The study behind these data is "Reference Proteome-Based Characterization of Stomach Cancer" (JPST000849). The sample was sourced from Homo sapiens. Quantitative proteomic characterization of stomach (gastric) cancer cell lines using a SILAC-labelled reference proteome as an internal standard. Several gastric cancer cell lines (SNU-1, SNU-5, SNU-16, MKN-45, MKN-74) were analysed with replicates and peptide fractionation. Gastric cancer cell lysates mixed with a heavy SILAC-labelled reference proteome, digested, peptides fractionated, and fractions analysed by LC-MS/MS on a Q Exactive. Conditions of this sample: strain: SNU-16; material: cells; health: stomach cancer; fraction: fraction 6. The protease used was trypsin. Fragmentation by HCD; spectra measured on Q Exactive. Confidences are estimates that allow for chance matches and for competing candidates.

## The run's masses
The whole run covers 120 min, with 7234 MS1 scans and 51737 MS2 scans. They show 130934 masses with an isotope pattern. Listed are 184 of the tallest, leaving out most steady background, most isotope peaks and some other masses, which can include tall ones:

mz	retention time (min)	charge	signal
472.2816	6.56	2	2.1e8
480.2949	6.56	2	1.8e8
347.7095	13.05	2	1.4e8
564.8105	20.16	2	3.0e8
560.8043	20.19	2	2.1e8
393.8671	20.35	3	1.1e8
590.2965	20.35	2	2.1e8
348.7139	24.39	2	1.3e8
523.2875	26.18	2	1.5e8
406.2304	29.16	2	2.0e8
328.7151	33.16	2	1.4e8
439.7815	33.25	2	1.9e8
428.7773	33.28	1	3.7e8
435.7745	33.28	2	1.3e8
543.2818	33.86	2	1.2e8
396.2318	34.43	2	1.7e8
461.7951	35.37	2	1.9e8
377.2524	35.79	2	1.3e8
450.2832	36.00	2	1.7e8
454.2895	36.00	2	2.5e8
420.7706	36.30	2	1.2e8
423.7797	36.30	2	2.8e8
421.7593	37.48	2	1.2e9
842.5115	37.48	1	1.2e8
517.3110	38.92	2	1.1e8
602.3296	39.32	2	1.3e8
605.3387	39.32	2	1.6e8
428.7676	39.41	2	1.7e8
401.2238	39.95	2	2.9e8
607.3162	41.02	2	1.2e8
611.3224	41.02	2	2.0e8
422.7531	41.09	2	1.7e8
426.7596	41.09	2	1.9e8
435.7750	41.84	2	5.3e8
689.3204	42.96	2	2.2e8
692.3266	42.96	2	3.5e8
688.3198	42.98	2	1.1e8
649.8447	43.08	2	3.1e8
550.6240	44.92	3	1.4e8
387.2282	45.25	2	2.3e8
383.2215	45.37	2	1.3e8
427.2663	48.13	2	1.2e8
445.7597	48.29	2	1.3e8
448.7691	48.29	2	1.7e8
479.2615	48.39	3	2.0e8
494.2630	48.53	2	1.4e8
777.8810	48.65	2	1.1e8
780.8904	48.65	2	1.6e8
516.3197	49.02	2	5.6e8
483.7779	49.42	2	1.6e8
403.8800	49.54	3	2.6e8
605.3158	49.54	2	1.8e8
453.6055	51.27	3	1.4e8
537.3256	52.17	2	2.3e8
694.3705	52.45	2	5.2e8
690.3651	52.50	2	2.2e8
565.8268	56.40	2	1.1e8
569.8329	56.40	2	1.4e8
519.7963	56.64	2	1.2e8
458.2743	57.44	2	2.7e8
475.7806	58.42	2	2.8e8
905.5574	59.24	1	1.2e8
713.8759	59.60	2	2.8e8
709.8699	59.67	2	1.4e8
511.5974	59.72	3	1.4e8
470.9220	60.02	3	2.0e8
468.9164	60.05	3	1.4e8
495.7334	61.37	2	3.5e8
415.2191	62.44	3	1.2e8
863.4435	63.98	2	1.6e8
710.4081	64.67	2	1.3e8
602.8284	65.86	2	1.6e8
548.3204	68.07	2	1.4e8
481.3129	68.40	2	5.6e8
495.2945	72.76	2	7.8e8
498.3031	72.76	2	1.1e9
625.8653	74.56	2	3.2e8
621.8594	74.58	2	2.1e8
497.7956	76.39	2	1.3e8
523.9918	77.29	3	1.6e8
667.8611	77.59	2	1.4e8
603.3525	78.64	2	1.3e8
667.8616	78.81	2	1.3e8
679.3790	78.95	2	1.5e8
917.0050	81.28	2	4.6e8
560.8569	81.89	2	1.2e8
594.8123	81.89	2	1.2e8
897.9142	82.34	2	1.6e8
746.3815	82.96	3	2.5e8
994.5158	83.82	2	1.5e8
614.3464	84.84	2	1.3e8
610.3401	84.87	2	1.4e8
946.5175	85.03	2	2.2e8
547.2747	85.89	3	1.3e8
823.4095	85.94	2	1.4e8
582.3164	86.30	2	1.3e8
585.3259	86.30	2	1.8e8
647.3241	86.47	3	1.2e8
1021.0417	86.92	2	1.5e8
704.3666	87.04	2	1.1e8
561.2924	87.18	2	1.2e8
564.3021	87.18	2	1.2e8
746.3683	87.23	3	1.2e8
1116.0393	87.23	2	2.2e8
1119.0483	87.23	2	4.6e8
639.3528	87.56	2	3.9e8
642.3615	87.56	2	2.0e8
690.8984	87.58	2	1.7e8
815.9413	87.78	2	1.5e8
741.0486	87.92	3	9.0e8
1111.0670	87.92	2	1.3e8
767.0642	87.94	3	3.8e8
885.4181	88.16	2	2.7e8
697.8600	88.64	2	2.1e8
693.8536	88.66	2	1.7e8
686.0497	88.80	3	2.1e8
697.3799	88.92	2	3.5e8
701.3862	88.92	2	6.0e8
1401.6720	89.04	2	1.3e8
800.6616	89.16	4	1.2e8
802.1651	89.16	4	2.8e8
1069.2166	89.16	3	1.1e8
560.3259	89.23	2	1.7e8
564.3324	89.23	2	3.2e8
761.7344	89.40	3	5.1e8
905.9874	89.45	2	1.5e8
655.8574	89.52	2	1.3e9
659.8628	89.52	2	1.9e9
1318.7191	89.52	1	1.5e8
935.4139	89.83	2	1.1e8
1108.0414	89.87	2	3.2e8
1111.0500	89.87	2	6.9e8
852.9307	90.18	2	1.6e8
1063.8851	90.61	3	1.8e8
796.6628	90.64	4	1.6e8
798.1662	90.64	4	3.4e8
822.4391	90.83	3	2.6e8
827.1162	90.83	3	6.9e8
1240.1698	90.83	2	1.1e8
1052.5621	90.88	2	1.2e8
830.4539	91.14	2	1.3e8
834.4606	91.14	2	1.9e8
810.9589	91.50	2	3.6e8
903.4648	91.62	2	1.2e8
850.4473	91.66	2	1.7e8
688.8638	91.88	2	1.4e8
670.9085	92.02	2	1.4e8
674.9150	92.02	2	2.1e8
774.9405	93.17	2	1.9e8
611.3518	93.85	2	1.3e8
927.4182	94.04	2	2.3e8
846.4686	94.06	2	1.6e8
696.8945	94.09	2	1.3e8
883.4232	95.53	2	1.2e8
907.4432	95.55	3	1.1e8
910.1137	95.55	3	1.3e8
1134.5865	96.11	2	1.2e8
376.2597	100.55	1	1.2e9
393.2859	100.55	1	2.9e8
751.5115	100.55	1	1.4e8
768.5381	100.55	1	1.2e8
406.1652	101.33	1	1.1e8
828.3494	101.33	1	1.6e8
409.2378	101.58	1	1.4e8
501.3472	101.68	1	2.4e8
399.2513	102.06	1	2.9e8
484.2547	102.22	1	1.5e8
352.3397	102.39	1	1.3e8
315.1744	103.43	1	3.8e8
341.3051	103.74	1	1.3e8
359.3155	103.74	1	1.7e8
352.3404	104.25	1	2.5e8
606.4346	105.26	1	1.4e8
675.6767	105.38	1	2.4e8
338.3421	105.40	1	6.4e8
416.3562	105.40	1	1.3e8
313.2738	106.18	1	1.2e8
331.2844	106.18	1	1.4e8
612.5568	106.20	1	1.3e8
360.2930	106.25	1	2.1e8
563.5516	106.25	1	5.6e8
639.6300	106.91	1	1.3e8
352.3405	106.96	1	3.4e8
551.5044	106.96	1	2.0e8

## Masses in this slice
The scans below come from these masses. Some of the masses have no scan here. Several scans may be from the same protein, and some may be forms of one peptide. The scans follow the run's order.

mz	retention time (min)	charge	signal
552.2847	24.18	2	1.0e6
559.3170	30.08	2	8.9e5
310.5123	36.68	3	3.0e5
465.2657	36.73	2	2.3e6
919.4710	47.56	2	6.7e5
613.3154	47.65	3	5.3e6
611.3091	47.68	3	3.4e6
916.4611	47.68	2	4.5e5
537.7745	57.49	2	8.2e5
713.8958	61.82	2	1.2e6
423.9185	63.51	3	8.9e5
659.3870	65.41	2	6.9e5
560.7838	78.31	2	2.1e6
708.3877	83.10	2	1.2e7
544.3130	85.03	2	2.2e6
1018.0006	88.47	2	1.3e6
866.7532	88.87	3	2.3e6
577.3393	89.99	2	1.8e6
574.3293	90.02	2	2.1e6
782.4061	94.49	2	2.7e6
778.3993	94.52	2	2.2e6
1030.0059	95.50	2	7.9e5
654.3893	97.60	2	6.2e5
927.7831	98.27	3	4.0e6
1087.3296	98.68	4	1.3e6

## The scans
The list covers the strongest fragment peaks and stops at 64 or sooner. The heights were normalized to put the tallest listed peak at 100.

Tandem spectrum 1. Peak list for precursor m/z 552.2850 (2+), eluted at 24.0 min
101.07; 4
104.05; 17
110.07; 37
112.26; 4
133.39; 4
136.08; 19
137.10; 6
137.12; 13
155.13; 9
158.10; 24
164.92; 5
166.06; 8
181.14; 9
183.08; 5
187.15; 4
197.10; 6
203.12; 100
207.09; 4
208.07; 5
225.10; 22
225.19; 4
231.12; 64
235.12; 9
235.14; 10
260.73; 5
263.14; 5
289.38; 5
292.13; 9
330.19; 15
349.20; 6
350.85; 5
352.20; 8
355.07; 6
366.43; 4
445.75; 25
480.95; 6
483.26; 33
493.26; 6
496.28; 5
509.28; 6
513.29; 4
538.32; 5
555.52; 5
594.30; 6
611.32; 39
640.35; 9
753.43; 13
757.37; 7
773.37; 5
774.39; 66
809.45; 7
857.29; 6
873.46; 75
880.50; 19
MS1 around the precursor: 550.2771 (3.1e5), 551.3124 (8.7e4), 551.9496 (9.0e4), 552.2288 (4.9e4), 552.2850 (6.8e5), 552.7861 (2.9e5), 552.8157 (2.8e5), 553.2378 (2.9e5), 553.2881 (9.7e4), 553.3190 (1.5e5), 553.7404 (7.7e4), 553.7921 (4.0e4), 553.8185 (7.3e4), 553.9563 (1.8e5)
Best match: MVVYQGGTSR[Label:13C(6)]
Est. probability: 0.99
Also possible: none in contention
Protein: Villin-1 (VIL1, P09327)
Peak assignments:
203.12: a_2
873.46: y_8
774.39: y_7
231.12: b_2
611.32: y_6
483.26: y_5
136.08: imm(Y)
104.05: imm(M)
330.19: b_3
235.14: int VY-CO
292.13: int YQ
181.14: y_1
263.14: int VY
101.07: imm(Q)

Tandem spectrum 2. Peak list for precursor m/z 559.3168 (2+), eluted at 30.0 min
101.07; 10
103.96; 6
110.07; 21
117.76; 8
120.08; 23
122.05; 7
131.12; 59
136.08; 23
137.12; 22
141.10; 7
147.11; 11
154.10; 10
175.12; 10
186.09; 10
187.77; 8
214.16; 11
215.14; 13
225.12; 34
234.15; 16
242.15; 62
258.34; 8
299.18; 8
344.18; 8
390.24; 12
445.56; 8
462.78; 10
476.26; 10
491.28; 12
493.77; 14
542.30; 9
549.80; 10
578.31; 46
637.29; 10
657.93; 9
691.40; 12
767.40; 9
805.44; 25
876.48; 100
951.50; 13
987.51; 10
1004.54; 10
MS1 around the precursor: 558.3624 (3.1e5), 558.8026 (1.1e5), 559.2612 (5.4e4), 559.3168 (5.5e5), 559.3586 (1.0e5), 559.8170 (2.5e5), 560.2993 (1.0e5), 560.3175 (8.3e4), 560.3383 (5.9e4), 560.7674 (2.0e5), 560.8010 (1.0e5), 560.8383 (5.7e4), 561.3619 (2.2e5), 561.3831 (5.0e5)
Best match: LQANISTGVSK
Est. probability: 0.99
Also possible: none in contention
Protein: Small subunit processome component 20 homolog (UTP20, O75691)
Peak assignments:
876.48: y_9
242.15: b_2
578.31: y_6
225.12: b_2-NH3
805.44: y_8
234.15: y_2
493.77: y_10-H2O²⁺
691.40: y_7
390.24: y_4
491.28: y_5
214.16: a_2
147.11: y_1
186.09: int AN
987.51: y_10-NH3
101.07: imm(Q)
1004.54: y_10
767.40: b_8-H2O

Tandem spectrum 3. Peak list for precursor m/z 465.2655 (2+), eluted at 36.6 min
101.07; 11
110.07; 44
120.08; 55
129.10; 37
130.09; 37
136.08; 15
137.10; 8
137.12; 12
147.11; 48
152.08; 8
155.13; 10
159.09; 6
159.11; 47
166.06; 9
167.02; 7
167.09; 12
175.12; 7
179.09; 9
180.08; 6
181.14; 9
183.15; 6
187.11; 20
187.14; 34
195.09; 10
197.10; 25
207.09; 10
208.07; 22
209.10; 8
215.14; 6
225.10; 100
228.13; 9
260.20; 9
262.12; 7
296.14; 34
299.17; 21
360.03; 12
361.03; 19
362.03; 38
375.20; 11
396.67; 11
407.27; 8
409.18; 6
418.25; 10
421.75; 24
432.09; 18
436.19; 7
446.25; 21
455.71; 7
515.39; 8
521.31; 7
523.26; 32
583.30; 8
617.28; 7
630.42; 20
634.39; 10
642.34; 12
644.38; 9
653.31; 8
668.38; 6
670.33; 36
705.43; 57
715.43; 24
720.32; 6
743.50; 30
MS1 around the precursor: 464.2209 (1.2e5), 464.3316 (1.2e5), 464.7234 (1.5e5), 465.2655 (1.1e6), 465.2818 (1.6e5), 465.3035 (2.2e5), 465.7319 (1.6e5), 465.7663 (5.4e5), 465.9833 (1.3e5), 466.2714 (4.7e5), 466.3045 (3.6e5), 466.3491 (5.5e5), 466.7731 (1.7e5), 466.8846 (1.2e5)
Best match: SHALNFIK
Est. probability: 0.99
Also possible: none in contention
Protein: Villin-1 (VIL1, P09327)
Peak assignments:
225.10: b_2
705.43: y_6
120.08: imm(F)
147.11: y_1
110.07: imm(H)
130.09: y_1-NH3
129.10: y_1-H2O
670.33: b_6
296.14: b_3
523.26: b_5
197.10: a_2
421.75: y_7²⁺
299.17: int ALN
642.34: a_6
375.20: int LNF
634.39: y_5
207.09: b_2-H2O
260.20: y_2
228.13: int LN
209.10: int HA
407.27: y_3
262.12: int NF
521.31: y_4

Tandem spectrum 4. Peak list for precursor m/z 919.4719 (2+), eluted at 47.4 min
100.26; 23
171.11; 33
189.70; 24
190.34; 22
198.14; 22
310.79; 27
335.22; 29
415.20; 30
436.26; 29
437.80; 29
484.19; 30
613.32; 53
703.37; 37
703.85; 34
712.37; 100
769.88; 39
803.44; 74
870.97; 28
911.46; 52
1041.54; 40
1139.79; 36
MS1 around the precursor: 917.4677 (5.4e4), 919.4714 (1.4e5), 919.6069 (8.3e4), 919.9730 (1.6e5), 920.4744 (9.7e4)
Best match: IWDPTPSHTPAGAATPGR[Label:13C(6)]
Est. probability: 0.90
Also possible: none in contention
Protein: Splicing factor 3B subunit 1 (SF3B1, O75533)
Peak assignments:
712.37: y_15²⁺
803.44: y_9
613.32: y_13²⁺
1041.54: y_11
769.88: y_16²⁺
703.37: y_15-H2O²⁺
703.85: y_15-NH3²⁺
415.20: b_3
335.22: y_3
436.26: y_4

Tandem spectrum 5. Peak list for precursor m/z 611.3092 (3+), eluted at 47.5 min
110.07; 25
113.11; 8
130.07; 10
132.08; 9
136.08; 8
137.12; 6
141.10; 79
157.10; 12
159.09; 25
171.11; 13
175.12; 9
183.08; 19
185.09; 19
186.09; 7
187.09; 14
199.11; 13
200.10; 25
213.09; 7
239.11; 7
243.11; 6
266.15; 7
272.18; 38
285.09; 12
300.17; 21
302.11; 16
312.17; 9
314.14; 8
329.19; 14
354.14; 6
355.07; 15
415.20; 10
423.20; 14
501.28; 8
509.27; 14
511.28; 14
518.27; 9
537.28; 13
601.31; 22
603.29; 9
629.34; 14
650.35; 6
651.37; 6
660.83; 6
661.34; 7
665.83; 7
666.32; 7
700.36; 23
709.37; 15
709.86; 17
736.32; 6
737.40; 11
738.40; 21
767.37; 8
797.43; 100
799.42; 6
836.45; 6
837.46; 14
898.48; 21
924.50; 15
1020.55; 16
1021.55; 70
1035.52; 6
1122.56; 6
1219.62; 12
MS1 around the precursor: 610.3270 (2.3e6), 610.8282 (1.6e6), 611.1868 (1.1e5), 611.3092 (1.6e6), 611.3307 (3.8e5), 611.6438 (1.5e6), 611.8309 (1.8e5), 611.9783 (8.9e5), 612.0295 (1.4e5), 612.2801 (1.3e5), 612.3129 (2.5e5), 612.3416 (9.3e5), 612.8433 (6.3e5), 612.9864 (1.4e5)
Relative to scan 4, the neutral mass is about 6.02 Da lighter. Recurring here: that scan's b_3. Shifted by that mass, divided by the ion's charge: scan 4's y_3 to 329.19, y_9 to 797.43, y_11 to 1035.52, y_15²⁺ to 709.37.
Best match: IWDPTPSHTPAGAATPGR
Est. probability: 0.99
Also possible: none in contention
Protein: Splicing factor 3B subunit 1 (SF3B1, O75533)
Peak assignments:
797.43: y_9
272.18: a_2
200.10: int AGA
159.09: imm(W)
110.07: imm(H)
700.36: y_8
601.31: y_13-H2O²⁺
898.48: y_10
300.17: b_2
185.09: int PS
709.86: y_15²⁺ M+1
302.11: int WD
709.37: y_15²⁺
423.20: int TPSH
629.34: y_7
509.27: y_11-H2O²⁺
329.19: y_3
171.11: int PT-CO
199.11: int PT
157.10: int PS-CO
1219.62: y_13
415.20: b_3
312.17: y_3-NH3
175.12: y_1
518.27: y_11²⁺
501.28: y_5
314.14: int DPT
213.09: int DP
666.32: b_13²⁺
239.11: int HT
661.34: y_14²⁺ M+1
1122.56: y_12
1035.52: y_11
660.83: y_14²⁺

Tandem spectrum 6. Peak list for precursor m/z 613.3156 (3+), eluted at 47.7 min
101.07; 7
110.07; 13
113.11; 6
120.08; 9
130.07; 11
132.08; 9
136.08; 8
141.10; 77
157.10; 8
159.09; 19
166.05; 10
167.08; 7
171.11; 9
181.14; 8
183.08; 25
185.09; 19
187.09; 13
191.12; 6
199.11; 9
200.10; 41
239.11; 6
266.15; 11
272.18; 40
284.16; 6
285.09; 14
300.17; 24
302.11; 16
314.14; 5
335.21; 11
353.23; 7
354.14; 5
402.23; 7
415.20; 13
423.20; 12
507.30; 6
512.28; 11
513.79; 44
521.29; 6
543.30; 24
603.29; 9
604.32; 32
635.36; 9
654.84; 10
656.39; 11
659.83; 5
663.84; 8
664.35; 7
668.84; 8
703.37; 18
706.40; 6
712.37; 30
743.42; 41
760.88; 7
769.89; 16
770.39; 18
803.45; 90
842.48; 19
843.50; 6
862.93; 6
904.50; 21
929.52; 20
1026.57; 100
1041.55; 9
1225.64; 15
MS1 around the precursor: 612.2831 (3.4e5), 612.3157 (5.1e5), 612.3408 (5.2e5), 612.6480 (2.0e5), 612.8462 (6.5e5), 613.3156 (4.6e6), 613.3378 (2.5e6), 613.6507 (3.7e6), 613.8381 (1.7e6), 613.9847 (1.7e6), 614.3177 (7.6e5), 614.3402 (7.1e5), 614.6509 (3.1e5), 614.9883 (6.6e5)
The same neutral mass as scan 4, at another charge and at about the same time. Recurring here: scan 4's b_3, y_3, y_9, y_11, y_15²⁺ and y_16²⁺.
Best match: IWDPTPSHTPAGAATPGR[Label:13C(6)]
Est. probability: 0.99
Also possible: none in contention
Protein: Splicing factor 3B subunit 1 (SF3B1, O75533)
Peak assignments:
803.45: y_9
200.10: int AGA
272.18: a_2
604.32: y_13-H2O²⁺
712.37: y_15²⁺
300.17: b_2
904.50: y_10
159.09: imm(W)
703.37: y_15-H2O²⁺
770.39: y_16²⁺ M+1
769.89: y_16²⁺
1225.64: y_13
110.07: imm(H)
415.20: b_3
423.20: int TPSH
335.21: y_3
512.28: y_11-H2O²⁺
654.84: y_14-H2O²⁺
635.36: y_7
1041.55: y_11
181.14: y_1
663.84: y_14²⁺
402.23: y_9²⁺
760.88: y_16-H2O²⁺
706.40: y_8
862.93: y_17²⁺
521.29: y_11²⁺
507.30: y_5
314.14: int DPT

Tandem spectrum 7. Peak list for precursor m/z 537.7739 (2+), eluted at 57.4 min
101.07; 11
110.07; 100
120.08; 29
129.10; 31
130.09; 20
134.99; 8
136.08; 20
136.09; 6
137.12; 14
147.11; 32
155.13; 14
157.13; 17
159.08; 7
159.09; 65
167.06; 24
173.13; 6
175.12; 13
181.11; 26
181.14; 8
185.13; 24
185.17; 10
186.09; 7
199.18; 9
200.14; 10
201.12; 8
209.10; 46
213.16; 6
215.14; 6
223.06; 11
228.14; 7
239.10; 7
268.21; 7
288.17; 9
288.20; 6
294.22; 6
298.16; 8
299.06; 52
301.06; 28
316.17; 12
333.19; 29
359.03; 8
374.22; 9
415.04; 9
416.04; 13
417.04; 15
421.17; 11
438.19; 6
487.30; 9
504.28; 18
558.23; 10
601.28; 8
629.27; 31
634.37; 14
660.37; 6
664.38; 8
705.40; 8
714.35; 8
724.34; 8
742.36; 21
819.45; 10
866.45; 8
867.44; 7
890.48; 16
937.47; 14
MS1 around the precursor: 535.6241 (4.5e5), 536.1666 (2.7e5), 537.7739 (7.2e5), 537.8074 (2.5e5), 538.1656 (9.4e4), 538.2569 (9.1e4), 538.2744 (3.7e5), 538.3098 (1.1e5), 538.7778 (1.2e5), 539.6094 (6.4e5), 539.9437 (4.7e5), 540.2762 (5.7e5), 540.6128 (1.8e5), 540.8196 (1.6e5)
Best match: HASDFALWK
Est. probability: 0.99
Also possible: none in contention
Protein: Probable cysteine--tRNA ligase, mitochondrial (CARS2, Q9HA77)
Peak assignments:
110.07: imm(H)
159.09: imm(W)
209.10: b_2
147.11: y_1
629.27: b_6
129.10: y_1-H2O
120.08: imm(F)
333.19: y_2
181.11: a_2
742.36: b_7
130.09: y_1-NH3
316.17: y_2-NH3
421.17: int ASDF
558.23: b_5
664.38: y_5
866.45: y_7
724.34: b_7-H2O
601.28: a_6
159.08: int AS
Probable co-eluting peptide: LAANAFLAQR, charge 2, m/z 537.81; its peaks: y_1 175.12, b_2 185.13, y_3 374.22, y_4 487.30, y_5 634.37, y_7 819.45

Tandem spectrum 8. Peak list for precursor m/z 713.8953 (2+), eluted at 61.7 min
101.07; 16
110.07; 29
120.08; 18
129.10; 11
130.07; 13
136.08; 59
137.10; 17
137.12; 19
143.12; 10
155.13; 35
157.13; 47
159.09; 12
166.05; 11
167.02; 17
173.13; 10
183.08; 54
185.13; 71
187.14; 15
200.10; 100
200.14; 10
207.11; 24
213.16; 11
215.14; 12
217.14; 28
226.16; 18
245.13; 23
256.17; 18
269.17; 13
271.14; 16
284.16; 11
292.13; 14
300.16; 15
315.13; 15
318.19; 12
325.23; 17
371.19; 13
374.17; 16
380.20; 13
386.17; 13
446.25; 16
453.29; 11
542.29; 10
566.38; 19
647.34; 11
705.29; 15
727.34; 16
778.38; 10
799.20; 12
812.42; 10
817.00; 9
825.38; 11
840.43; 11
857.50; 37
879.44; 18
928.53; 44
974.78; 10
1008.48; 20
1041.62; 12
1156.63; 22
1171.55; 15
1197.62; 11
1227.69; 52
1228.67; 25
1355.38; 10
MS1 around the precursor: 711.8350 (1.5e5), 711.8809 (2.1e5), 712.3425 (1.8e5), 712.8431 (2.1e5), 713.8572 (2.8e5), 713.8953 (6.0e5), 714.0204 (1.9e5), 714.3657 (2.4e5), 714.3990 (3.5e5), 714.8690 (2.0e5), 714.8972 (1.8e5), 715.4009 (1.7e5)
Best match: AQADLAYQLQVAK[Label:13C(6)15N(2)]
Est. probability: 0.99
Also possible: none in contention
Protein: Flotillin-1 (FLOT1, O75955)
Peak assignments:
200.10: b_2
136.08: imm(Y)
183.08: b_2-NH3
1227.69: y_11
928.53: y_8
857.50: y_7
155.13: y_1
566.38: y_5
137.12: y_1-H2O
226.16: y_2
325.23: y_3
271.14: b_3
101.07: imm(Q)
300.16: int ADL
315.13: int QAD
371.19: int ADLA
386.17: b_4
1041.62: y_9
453.29: y_4

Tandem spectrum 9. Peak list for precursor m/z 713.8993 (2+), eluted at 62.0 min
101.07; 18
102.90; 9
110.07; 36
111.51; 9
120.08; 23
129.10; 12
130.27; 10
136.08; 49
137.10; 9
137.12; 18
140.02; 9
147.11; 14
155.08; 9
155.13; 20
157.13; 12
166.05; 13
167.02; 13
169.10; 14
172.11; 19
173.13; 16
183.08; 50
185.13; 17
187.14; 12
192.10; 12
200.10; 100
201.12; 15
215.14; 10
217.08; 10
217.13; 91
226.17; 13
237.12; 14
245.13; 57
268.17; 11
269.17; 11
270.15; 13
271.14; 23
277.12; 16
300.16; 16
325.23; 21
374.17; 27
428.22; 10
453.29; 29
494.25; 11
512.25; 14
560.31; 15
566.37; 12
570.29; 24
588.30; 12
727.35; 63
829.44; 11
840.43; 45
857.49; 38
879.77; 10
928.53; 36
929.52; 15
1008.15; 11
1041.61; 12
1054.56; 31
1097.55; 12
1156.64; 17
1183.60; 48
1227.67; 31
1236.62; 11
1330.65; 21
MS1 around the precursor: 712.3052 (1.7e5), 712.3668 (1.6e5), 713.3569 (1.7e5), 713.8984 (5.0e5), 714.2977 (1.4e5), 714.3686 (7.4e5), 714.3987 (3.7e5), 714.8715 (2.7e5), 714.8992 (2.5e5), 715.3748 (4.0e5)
The same precursor as scan 8 and at about the same time. Shared peaks include scan 8's y_2, y_3, y_4, y_5, y_7, y_8, y_9 and y_11.
Best match: AQADLAYQLQVAK[Label:13C(6)15N(2)]
Est. probability: 0.90
Also possible: none in contention
Protein: Flotillin-1 (FLOT1, O75955)
Peak assignments:
200.10: b_2
183.08: b_2-NH3
136.08: imm(Y)
1183.60: b_11-H2O
857.49: y_7
928.53: y_8
1227.67: y_11
453.29: y_4
570.29: b_6
271.14: b_3
325.23: y_3
155.13: y_1
172.11: a_2
101.07: imm(Q)
137.12: y_1-H2O
1156.64: y_10
300.16: int ADL
226.17: y_2
1041.61: y_9
566.37: y_5

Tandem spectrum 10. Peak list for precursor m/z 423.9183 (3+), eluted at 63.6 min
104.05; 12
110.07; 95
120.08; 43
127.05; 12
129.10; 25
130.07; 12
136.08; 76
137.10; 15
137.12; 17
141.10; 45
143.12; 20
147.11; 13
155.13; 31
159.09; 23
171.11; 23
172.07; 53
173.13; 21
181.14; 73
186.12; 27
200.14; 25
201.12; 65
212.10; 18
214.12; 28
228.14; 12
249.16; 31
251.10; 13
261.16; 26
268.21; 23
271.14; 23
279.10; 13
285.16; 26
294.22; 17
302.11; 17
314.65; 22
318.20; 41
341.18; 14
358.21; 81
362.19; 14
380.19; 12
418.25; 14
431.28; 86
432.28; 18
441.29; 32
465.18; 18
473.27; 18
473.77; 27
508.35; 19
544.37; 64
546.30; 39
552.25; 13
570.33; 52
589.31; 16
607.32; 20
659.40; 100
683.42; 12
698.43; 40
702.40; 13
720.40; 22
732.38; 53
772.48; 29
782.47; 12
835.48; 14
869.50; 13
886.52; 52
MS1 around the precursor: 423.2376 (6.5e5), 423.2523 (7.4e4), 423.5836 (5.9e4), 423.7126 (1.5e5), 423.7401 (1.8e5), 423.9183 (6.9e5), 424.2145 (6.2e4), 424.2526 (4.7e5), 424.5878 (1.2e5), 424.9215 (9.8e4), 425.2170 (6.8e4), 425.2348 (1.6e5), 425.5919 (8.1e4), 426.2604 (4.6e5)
Best match: LGNVNIDIIHR[Label:13C(6)]
Est. probability: 0.99
Also possible: none in contention
Protein: Small subunit processome component 20 homolog (UTP20, O75691)
Peak assignments:
659.40: y_5
110.07: imm(H)
431.28: y_3
181.14: y_1
544.37: y_4
886.52: y_7
318.20: y_2
772.48: y_6
285.16: b_3
171.11: b_2
143.12: a_2
869.50: y_7-NH3

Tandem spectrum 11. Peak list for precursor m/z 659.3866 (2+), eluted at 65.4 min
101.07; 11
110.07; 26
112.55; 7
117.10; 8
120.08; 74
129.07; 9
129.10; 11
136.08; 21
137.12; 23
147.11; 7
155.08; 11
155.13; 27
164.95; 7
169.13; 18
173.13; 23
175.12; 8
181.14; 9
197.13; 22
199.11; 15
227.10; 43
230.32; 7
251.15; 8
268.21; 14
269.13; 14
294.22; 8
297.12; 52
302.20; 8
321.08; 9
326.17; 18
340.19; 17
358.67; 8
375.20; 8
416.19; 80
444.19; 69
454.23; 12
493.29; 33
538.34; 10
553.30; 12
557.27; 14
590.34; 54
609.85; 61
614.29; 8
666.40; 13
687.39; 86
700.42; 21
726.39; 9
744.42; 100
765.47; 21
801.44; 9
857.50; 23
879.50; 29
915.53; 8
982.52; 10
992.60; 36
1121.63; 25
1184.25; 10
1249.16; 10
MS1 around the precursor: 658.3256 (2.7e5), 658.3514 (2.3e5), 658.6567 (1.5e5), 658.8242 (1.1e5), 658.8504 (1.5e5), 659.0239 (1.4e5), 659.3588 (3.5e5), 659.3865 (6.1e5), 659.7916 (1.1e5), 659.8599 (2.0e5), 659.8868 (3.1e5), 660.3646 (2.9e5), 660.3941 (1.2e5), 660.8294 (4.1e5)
Best match: VPELNVQNGVLK[Label:13C(6)15N(2)]
Est. probability: 0.99
Also possible: none in contention
Protein: Splicing factor 3B subunit 1 (SF3B1, O75533)
Peak assignments:
609.85: y_11²⁺
992.60: y_9
155.13: y_1
137.12: y_1-H2O
197.13: b_2
765.47: y_7
169.13: a_2
326.17: b_3
340.19: int PEL
268.21: y_2
666.40: y_6
553.30: b_5
454.23: int PELN
101.07: imm(Q)
538.34: y_5

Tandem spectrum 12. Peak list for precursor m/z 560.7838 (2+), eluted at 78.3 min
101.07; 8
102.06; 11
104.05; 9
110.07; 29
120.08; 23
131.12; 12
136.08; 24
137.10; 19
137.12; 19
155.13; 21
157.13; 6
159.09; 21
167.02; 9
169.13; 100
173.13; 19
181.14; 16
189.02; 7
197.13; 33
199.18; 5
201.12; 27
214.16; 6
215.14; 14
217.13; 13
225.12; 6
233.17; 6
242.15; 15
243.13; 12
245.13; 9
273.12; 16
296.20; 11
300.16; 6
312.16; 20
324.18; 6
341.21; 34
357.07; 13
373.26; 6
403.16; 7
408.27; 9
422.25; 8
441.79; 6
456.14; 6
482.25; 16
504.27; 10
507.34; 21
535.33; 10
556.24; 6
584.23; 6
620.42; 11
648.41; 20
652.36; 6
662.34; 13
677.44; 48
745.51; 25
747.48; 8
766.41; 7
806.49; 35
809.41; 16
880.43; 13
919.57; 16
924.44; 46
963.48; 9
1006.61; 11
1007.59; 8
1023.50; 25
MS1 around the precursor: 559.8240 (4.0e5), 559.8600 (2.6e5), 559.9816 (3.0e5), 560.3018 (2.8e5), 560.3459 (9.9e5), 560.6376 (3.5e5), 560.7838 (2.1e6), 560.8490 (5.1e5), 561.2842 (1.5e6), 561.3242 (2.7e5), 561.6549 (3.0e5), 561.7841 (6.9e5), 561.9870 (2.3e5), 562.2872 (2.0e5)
Best match: PVDFTGYWK[Label:13C(6)15N(2)]
Est. probability: 0.99
Also possible: none in contention
Protein: Retinol-binding protein 1 (RBP1, P09455)
Peak assignments:
169.13: a_2
924.44: y_7
341.21: y_2
197.13: b_2
1023.50: y_8
136.08: imm(Y)
120.08: imm(F)
155.13: y_1
159.09: imm(W)
312.16: b_3
137.12: y_1-H2O
809.41: y_6
662.34: y_5
504.27: y_3
324.18: y_2-NH3

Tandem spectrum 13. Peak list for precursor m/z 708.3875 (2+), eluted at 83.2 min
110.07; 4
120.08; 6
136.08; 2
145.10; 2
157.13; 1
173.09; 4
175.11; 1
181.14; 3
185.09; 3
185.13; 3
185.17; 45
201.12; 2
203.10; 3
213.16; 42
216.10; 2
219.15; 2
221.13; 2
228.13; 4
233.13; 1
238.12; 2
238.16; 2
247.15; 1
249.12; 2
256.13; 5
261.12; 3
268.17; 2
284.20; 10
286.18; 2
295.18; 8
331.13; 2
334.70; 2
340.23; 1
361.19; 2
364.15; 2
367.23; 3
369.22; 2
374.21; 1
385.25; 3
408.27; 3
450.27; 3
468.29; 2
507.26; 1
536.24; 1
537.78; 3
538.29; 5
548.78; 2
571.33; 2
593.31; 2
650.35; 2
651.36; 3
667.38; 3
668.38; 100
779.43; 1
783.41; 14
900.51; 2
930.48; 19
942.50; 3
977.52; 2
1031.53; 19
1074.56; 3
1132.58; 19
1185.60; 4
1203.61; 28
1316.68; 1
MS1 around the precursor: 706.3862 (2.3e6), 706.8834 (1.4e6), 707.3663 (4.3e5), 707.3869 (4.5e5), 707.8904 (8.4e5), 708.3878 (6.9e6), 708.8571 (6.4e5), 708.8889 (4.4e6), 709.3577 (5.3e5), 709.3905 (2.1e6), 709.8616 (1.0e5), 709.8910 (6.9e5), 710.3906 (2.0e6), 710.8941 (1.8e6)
Best match: VLATTFDPYLGGR[Label:13C(6)]
Est. probability: 0.99
Also possible: none in contention
Protein: Heat shock 70 kDa protein 4L (HSPA4L, O95757)
Peak assignments:
668.38: y_6
185.17: a_2
213.16: b_2
1203.61: y_11
1132.58: y_10
930.48: y_8
1031.53: y_9
783.41: y_7
284.20: b_3
295.18: y_3
120.08: imm(F)
173.09: int AT
1185.60: y_11-H2O
228.13: int LGG
203.10: int TT
181.14: y_1
185.09: int TT-H2O
185.13: int LA
408.27: y_4
385.25: b_4
651.36: y_6-NH3
367.23: b_4-H2O
261.12: int PY
268.17: int LAT-H2O
221.13: int TF-CO
468.29: b_5-H2O
334.70: y_6²⁺
364.15: int TFD
286.18: int LAT
136.08: imm(Y)
145.10: int AT-CO
249.12: int TF
571.33: y_5
238.16: y_2
593.31: y_11-H2O²⁺
374.21: int PYL
157.13: int LA-CO
507.26: y_9-H2O²⁺
233.13: int PY-CO
175.11: int TT-CO

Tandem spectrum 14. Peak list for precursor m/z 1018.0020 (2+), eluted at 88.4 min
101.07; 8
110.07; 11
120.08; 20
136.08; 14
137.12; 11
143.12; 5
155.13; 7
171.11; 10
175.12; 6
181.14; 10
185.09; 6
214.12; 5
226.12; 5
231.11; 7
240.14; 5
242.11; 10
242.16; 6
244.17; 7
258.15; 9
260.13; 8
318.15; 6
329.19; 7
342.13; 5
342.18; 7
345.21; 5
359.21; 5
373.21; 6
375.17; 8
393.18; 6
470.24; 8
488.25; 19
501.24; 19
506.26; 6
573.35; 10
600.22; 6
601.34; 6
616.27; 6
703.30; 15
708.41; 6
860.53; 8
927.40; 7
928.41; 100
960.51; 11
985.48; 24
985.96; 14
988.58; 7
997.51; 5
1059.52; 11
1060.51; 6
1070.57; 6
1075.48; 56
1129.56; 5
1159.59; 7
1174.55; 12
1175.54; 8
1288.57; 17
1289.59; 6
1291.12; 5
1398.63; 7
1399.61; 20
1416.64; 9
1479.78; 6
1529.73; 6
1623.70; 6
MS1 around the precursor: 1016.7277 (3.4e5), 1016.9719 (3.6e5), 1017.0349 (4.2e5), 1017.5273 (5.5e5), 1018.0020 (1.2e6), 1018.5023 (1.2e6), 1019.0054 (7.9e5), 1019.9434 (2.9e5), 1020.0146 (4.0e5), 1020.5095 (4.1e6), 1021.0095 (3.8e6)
Best match: IGSFTIQNVFPQSDGDSSK[Label:13C(6)15N(2)]
Est. probability: 0.99
Also possible: none in contention
Protein: Heat shock 70 kDa protein 4L (HSPA4L, O95757)
Peak assignments:
928.41: y_9
1075.48: y_10
120.08: imm(F)
1399.61: y_13-NH3
488.25: b_5-H2O
501.24: y_5
1288.57: y_12
703.30: y_7
1174.55: y_11
960.51: b_9
137.12: y_1-H2O
171.11: b_2
258.15: b_3
1416.64: y_13
101.07: imm(Q)
342.18: int QNV
155.13: y_1
329.19: y_3
1398.63: y_13-H2O
242.16: y_2
601.34: b_6-H2O
506.26: b_5
616.27: y_6
1529.73: y_14
393.18: int GSFT
240.14: b_3-H2O
214.12: int NV
143.12: a_2
226.12: int PQ

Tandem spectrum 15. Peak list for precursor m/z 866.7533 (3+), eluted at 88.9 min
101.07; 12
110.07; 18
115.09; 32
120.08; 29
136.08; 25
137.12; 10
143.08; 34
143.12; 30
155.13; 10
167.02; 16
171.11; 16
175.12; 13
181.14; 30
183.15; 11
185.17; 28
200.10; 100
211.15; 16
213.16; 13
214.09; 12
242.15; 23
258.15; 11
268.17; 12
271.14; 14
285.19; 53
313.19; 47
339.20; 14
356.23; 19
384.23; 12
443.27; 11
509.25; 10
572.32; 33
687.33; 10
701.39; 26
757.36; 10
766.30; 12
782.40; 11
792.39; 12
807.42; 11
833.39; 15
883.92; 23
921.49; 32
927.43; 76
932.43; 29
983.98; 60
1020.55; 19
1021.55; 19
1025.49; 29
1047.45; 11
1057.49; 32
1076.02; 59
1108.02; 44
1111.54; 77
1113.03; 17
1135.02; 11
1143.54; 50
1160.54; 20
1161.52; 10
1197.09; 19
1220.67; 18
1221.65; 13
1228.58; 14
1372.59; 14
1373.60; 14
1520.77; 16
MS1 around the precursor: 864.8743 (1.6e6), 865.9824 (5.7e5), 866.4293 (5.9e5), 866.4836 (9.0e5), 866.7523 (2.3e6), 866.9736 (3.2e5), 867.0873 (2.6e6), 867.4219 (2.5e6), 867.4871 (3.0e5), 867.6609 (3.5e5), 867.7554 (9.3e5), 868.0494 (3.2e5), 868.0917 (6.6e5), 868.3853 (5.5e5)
Best match: AAGLATM[Oxidation]ISTMR[Label:13C(6)]PDIDNMDEYVR[Label:13C(6)]
Est. probability: 0.99
Also possible: none in contention
Protein: Splicing factor 3B subunit 1 (SF3B1, O75533)
Peak assignments:
200.10: b_3
1111.54: y_19-CH4SO²⁺
927.43: y_15²⁺
983.98: y_16²⁺
1076.02: y_18-CH4SO²⁺
285.19: a_4
1143.54: y_19²⁺
313.19: b_4
1108.02: y_18²⁺
143.08: b_2
572.32: y_4
115.09: a_2
1057.49: y_17²⁺
143.12: int GL-CO
181.14: y_1
1025.49: y_17-CH4SO²⁺
932.43: y_7
136.08: imm(Y)
883.92: y_14²⁺
242.15: int AGL
1160.54: y_9
356.23: a_5
171.11: int GL
833.39: y_13²⁺
384.23: b_5
1135.02: y_19-NH3²⁺
1047.45: y_8
443.27: y_3

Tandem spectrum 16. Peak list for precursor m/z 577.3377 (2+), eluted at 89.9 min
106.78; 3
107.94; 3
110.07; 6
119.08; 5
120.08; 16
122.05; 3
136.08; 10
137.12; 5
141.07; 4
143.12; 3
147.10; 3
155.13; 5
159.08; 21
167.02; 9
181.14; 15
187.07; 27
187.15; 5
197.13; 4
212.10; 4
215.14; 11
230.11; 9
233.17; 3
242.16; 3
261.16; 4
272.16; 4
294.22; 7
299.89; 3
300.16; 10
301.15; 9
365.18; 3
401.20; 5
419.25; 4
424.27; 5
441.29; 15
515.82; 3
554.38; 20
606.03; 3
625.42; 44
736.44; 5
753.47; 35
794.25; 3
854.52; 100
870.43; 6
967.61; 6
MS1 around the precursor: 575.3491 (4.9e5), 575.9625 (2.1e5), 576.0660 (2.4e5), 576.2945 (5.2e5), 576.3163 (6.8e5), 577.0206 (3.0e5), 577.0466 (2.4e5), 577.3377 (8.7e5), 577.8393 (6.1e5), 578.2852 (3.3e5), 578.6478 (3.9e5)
Best match: DAITQALFLR[Label:13C(6)]
Est. probability: 0.99
Also possible: none in contention
Protein: WD repeat-containing protein 3 (WDR3, Q9UNX4)
Peak assignments:
854.52: y_7
625.42: y_5
753.47: y_6
187.07: b_2
159.08: a_2
554.38: y_4
120.08: imm(F)
441.29: y_3
181.14: y_1
215.14: int IT
300.16: b_3
230.11: int TQ
301.15: int TQA
294.22: y_2
967.61: y_8
401.20: b_4
187.15: int IT-CO
424.27: y_3-NH3
736.44: y_6-NH3
197.13: int IT-H2O
261.16: int LF
272.16: a_3
419.25: y_7-NH3²⁺
212.10: int TQ-H2O
233.17: int LF-CO

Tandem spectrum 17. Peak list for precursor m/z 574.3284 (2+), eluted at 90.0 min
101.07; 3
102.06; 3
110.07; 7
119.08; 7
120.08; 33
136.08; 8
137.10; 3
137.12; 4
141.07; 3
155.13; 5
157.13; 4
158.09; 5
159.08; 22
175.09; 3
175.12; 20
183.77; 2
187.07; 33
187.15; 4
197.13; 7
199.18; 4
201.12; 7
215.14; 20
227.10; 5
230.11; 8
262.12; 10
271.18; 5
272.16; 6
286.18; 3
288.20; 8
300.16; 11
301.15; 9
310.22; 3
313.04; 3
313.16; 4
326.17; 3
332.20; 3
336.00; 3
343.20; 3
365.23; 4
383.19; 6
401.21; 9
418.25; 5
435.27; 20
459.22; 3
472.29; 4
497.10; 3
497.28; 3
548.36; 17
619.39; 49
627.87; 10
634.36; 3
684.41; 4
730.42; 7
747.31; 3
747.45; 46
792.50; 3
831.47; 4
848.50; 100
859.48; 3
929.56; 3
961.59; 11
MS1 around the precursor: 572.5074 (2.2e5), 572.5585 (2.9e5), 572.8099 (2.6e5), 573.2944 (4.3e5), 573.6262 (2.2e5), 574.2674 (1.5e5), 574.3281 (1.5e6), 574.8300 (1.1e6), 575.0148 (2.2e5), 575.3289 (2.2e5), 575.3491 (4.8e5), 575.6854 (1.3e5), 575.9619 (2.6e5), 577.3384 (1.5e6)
Compared with scan 16, this peptide measures about 6.02 Da lighter. Recurring here: scan 16's b_2, b_3 and b_4. Shifted by that mass: that scan's y_1 to 175.12, y_2 to 288.20, y_3 to 435.27, y_4 to 548.36, y_5 to 619.39.
Best match: DAITQALFLR
Est. probability: 0.99
Also possible: none in contention
Protein: WD repeat-containing protein 3 (WDR3, Q9UNX4)
Peak assignments:
848.50: y_7
619.39: y_5
747.45: y_6
187.07: b_2
120.08: imm(F)
159.08: a_2
435.27: y_3
175.12: y_1
215.14: int IT
548.36: y_4
961.59: y_8
300.16: b_3
401.21: b_4
301.15: int TQA
288.20: y_2
230.11: int TQ
197.13: int IT-H2O
730.42: y_6-NH3
383.19: b_4-H2O
272.16: a_3
418.25: y_3-NH3
271.18: y_2-NH3
158.09: y_1-NH3
187.15: int IT-CO
831.47: y_7-NH3
472.29: y_8-H2O²⁺
101.07: imm(Q)
343.20: int ITQ
286.18: int AIT
332.20: int ALF

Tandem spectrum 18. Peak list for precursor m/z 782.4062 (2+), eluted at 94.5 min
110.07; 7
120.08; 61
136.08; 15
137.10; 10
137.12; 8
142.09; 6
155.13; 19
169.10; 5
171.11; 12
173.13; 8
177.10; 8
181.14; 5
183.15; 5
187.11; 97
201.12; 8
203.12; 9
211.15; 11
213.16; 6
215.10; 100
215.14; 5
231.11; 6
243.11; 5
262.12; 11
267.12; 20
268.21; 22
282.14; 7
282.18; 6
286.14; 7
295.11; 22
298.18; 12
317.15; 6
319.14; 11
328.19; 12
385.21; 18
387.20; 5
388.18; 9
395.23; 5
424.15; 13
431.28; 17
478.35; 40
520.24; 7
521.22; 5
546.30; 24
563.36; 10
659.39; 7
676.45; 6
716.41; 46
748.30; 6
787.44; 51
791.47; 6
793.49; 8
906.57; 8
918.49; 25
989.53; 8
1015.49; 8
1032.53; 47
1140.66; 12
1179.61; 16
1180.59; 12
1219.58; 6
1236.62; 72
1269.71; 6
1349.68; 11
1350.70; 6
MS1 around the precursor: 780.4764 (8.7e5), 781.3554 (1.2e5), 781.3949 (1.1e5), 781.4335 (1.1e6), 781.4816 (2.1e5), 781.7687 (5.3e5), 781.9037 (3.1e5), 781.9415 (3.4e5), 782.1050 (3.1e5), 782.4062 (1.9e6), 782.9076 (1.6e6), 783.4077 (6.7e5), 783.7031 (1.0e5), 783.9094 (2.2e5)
Best match: DVIGFNMAGLDYLK[Label:13C(6)15N(2)]
Est. probability: 0.99
Also possible: none in contention
Protein: WD repeat-containing protein 3 (WDR3, Q9UNX4)
Peak assignments:
215.10: b_2
187.11: a_2
1236.62: y_11
120.08: imm(F)
787.44: y_7
1032.53: y_9
716.41: y_6
918.49: y_8
546.30: y_4
268.21: y_2
155.13: y_1
385.21: b_4
431.28: y_3
1179.61: y_10
136.08: imm(Y)
328.19: b_3
171.11: int IG
262.12: int FN
319.14: int GFN
137.12: y_1-H2O
286.14: int GLD
659.39: y_5
213.16: int VI

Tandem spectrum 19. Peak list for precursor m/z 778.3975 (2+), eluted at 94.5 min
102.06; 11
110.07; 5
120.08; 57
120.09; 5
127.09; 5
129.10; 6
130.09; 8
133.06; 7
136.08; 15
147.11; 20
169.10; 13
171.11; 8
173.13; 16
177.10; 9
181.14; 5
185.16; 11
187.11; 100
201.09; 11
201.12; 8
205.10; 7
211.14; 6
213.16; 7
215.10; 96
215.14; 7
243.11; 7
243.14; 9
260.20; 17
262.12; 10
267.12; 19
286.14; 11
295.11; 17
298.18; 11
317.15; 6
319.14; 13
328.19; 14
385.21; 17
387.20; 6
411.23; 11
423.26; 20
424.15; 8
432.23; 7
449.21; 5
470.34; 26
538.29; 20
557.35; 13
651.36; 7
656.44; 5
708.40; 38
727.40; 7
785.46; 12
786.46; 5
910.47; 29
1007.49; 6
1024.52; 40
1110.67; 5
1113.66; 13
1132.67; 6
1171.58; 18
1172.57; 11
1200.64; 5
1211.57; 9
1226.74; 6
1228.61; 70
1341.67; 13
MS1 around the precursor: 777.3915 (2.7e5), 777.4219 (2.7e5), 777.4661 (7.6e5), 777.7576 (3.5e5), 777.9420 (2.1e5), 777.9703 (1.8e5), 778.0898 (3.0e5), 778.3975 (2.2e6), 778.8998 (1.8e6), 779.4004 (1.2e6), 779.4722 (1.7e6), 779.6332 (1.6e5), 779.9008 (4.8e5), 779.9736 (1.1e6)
Against scan 18, this peptide measures about 8.02 Da lighter. The peaks in common include that scan's b_2, b_3 and b_4. Shifted by that mass: scan 18's y_1 to 147.11, y_2 to 260.20, y_3 to 423.26, y_4 to 538.29, y_5 to 651.36.
Best match: DVIGFNMAGLDYLK
Est. probability: 0.99
Also possible: none in contention
Protein: WD repeat-containing protein 3 (WDR3, Q9UNX4)
Peak assignments:
187.11: a_2
215.10: b_2
1228.61: y_11
120.08: imm(F)
1024.52: y_9
708.40: y_6
910.47: y_8
538.29: y_4
147.11: y_1
423.26: y_3
1171.58: y_10
385.21: b_4
260.20: y_2
136.08: imm(Y)
328.19: b_3
319.14: int GFN
286.14: int GLD
185.16: int VI-CO
262.12: int FN
177.10: int GF-CO
1211.57: y_11-NH3
171.11: int IG
130.09: y_1-NH3
432.23: int IGFN
205.10: int GF
651.36: y_5
213.16: int VI
1007.49: y_9-NH3
129.10: y_1-H2O
449.21: int GLDY

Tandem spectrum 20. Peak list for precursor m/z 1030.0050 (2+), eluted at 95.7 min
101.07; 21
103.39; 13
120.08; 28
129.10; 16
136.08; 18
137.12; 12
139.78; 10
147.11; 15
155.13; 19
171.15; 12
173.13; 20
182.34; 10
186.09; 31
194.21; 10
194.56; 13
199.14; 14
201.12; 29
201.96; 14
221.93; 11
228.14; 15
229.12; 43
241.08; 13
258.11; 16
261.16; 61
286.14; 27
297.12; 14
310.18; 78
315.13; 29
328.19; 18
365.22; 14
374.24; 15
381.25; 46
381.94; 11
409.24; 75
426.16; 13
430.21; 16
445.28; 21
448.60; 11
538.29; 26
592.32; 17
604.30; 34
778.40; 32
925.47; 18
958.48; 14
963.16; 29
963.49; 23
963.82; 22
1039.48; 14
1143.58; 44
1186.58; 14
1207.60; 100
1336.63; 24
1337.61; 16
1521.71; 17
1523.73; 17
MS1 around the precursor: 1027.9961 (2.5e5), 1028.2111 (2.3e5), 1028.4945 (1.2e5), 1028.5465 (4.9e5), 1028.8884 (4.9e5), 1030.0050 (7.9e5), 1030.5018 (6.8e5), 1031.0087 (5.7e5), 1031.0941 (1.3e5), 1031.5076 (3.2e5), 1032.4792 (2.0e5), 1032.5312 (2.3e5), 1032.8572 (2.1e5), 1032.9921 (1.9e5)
Best match: [Gln->pyro-Glu]-QVVVEGQEPANFWM[Oxidation]ALGGK
Est. probability: 0.99
Also possible: none in contention
Protein: Villin-1 (VIL1, P09327)
Peak assignments:
1207.60: y_11
310.18: b_3
409.24: b_4
261.16: y_3
381.25: a_4
229.12: int VE
604.30: y_11²⁺
778.40: y_7
186.09: int GQ
201.12: int VE-CO
315.13: int EGQ
120.08: imm(F)
286.14: int VEG
538.29: b_5
1336.63: y_12
101.07: imm(Q)
445.28: y_5
328.19: int VVE
925.47: y_8
1521.71: y_14
592.32: y_6
430.21: int PANF
258.11: int QE
129.10: y_1-H2O
147.11: y_1
374.24: y_4
228.14: int LGG
297.12: int EGQ-H2O
199.14: int VV
171.15: int VV-CO

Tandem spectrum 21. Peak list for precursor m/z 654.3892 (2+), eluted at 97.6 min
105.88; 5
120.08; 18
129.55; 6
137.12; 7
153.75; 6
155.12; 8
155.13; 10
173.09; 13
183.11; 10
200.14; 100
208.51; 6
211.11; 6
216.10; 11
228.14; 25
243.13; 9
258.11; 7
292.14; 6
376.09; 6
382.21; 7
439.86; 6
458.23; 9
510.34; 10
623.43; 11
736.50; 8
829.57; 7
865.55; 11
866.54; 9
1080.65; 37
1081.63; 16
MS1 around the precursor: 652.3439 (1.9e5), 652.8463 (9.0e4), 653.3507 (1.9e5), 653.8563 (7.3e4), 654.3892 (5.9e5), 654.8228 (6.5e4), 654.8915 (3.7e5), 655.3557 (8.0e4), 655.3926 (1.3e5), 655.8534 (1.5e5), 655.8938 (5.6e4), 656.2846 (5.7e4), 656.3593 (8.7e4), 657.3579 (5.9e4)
Best match: NLSQEIIELLK[Label:13C(6)15N(2)]
Est. probability: 0.99
Also possible: none in contention
Protein: Small subunit processome component 20 homolog (UTP20, O75691)
Peak assignments:
200.14: a_2
1080.65: y_9
228.14: b_2
623.43: y_5
865.55: y_7
216.10: int SQ
155.13: y_1
510.34: y_4
458.23: int LSQE
243.13: int EI
736.50: y_6
258.11: int QE
137.12: y_1-H2O
211.11: b_2-NH3

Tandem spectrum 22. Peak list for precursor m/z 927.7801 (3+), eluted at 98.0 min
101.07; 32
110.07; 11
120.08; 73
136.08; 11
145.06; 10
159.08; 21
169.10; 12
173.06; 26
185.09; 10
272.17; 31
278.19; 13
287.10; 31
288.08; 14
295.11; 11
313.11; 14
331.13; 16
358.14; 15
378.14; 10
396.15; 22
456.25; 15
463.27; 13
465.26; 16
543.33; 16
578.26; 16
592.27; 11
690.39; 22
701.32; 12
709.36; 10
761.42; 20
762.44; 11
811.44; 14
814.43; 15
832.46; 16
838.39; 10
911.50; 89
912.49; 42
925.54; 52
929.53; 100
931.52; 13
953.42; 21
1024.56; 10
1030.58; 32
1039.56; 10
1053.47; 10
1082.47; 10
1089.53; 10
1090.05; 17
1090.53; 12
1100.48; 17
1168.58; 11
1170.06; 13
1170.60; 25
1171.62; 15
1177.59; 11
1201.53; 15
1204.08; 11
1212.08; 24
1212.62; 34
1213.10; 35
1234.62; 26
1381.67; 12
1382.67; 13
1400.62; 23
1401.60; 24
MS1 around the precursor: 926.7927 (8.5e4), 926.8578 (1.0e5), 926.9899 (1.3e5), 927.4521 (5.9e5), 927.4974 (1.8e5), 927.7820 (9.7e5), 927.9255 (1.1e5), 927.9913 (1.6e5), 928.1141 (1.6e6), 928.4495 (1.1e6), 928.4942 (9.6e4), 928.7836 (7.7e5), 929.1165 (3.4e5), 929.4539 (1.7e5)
Best match: EEHLSIEDFTQAFGM[Oxidation]TPAAFSALPR
Est. probability: 0.99
Also possible: none in contention
Protein: Villin-1 (VIL1, P09327)
Peak assignments:
929.53: y_9
911.50: y_9-H2O
120.08: imm(F)
912.49: y_9-NH3
101.07: imm(Q)
1030.58: y_10
272.17: y_2
1234.62: y_12
1400.62: b_12
690.39: y_6
396.15: b_3
159.08: int SA
953.42: b_8
761.42: y_7
1100.48: b_9
465.26: y_9²⁺
543.33: y_5
832.46: y_8
578.26: b_5-H2O
1201.53: b_10
456.25: y_9-H2O²⁺
1382.67: y_13 M+1
169.10: int PA
1381.67: y_13
110.07: imm(H)
592.27: b_10-H2O²⁺
1177.59: y_11
709.36: b_6
378.14: b_3-H2O
1082.47: b_9-H2O
838.39: b_7

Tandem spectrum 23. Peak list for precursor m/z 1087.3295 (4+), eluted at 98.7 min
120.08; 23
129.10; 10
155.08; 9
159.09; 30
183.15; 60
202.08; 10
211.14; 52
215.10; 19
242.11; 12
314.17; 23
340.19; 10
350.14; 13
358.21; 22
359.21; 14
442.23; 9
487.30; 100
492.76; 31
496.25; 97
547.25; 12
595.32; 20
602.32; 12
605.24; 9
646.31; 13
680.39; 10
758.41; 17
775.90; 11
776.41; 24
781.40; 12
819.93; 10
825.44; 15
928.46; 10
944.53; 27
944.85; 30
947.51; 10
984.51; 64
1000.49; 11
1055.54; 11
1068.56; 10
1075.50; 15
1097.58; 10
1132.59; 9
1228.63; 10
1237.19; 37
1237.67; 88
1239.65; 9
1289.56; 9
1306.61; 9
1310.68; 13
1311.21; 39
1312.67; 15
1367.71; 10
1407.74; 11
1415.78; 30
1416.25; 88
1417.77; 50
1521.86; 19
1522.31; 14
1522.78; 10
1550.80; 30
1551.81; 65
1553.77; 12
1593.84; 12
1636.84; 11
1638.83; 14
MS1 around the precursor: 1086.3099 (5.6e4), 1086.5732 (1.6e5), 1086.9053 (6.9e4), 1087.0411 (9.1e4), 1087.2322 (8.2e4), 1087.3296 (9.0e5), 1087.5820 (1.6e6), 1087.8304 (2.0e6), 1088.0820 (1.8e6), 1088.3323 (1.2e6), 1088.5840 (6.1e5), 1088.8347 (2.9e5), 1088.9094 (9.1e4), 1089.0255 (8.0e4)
Best match: VDVFNANSNLSSGPLPIFPLEQLVN[Deamidated]KPVEELPEGVDPSRK
Est. probability: 0.65
Also possible: VDVFNANSNLSSGPLPIFPLEQ[Deamidated]LVNKPVEELPEGVDPSRK, 0.20
The fragments leave the site open.
Protein: Villin-1 (VIL1, P09327)
Peak assignments under the best match:
487.30: y_4
1416.25: y_25²⁺
1237.67: y_22²⁺
1551.81: y_14
984.51: y_9
183.15: int PL-CO
211.14: int PL
1311.21: y_23²⁺
492.76: y_9²⁺
776.41: y_14²⁺
314.17: b_3
120.08: imm(F)
358.21: int PIF
215.10: b_2
758.41: y_7
825.44: y_22³⁺
646.31: b_6
242.11: int SGP
602.32: y_5
1636.84: y_30²⁺
1407.74: y_25-NH3²⁺
1228.63: y_22-H2O²⁺
1097.58: y_10
680.39: int PLEQLV
947.51: y_17²⁺
340.19: int PLE
1367.71: y_24²⁺
129.10: y_1-H2O
202.08: int NS
155.08: int GP
1132.59: y_20²⁺

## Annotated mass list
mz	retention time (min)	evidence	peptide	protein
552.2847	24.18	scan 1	MVVYQGGTSR[Label:13C(6)]	VIL1
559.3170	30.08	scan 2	LQANISTGVSK	UTP20
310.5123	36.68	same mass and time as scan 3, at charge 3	SHALNFIK	VIL1
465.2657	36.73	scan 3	SHALNFIK	VIL1
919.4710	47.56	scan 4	IWDPTPSHTPAGAATPGR[Label:13C(6)]	SF3B1
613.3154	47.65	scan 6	IWDPTPSHTPAGAATPGR[Label:13C(6)]	SF3B1
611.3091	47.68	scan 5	IWDPTPSHTPAGAATPGR	SF3B1
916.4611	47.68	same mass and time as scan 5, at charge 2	IWDPTPSHTPAGAATPGR	SF3B1
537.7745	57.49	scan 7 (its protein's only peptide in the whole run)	HASDFALWK	CARS2 (rests on one peptide)
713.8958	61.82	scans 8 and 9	AQADLAYQLQVAK[Label:13C(6)15N(2)]	FLOT1
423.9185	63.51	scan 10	LGNVNIDIIHR[Label:13C(6)]	UTP20
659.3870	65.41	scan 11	VPELNVQNGVLK[Label:13C(6)15N(2)]	SF3B1
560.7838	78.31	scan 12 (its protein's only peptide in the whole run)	PVDFTGYWK[Label:13C(6)15N(2)]	RBP1 (rests on one peptide)
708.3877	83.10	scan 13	VLATTFDPYLGGR[Label:13C(6)]	HSPA4L
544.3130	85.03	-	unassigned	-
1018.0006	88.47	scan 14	IGSFTIQNVFPQSDGDSSK[Label:13C(6)15N(2)]	HSPA4L
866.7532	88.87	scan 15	AAGLATM[Oxidation]ISTMR[Label:13C(6)]PDIDNMDEYVR[Label:13C(6)]	SF3B1
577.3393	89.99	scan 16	DAITQALFLR[Label:13C(6)]	WDR3
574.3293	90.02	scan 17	DAITQALFLR	WDR3
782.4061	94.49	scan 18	DVIGFNMAGLDYLK[Label:13C(6)15N(2)]	WDR3
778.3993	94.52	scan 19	DVIGFNMAGLDYLK	WDR3
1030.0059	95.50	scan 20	[Gln->pyro-Glu]-QVVVEGQEPANFWM[Oxidation]ALGGK	VIL1
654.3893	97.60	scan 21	NLSQEIIELLK[Label:13C(6)15N(2)]	UTP20
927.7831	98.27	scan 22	EEHLSIEDFTQAFGM[Oxidation]TPAAFSALPR	VIL1
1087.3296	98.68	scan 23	VDVFNANSNLSSGPLPIFPLEQLVN[Deamidated]KPVEELPEGVDPSRK (site uncertain)	VIL1

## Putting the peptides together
- Scans 1, 3, 20, 22 and 23: 5 peptides of Villin-1 (VIL1, P09327). These scans cover residues 313-320, 496-505, 583-601 and 750-814 of its 827 residues.
- Scans 2, 10 and 21: 3 peptides of Small subunit processome component 20 homolog (UTP20, O75691). These scans cover residues 23-33, 634-644 and 2691-2701 of its 2785 residues.
- Scans 4, 5, 6, 11 and 15: 3 peptides of Splicing factor 3B subunit 1 (SF3B1, O75533). These scans cover residues 253-270, 603-625 and 1138-1149 of its 1304 residues.
- Scans 13 and 14: 2 peptides of Heat shock 70 kDa protein 4L (HSPA4L, O95757). These scans cover residues 222-234 and 459-477 of its 839 residues.
- Scans 16, 17, 18 and 19: 2 peptides of WD repeat-containing protein 3 (WDR3, Q9UNX4). These scans cover residues 150-159 and 893-906 of its 943 residues.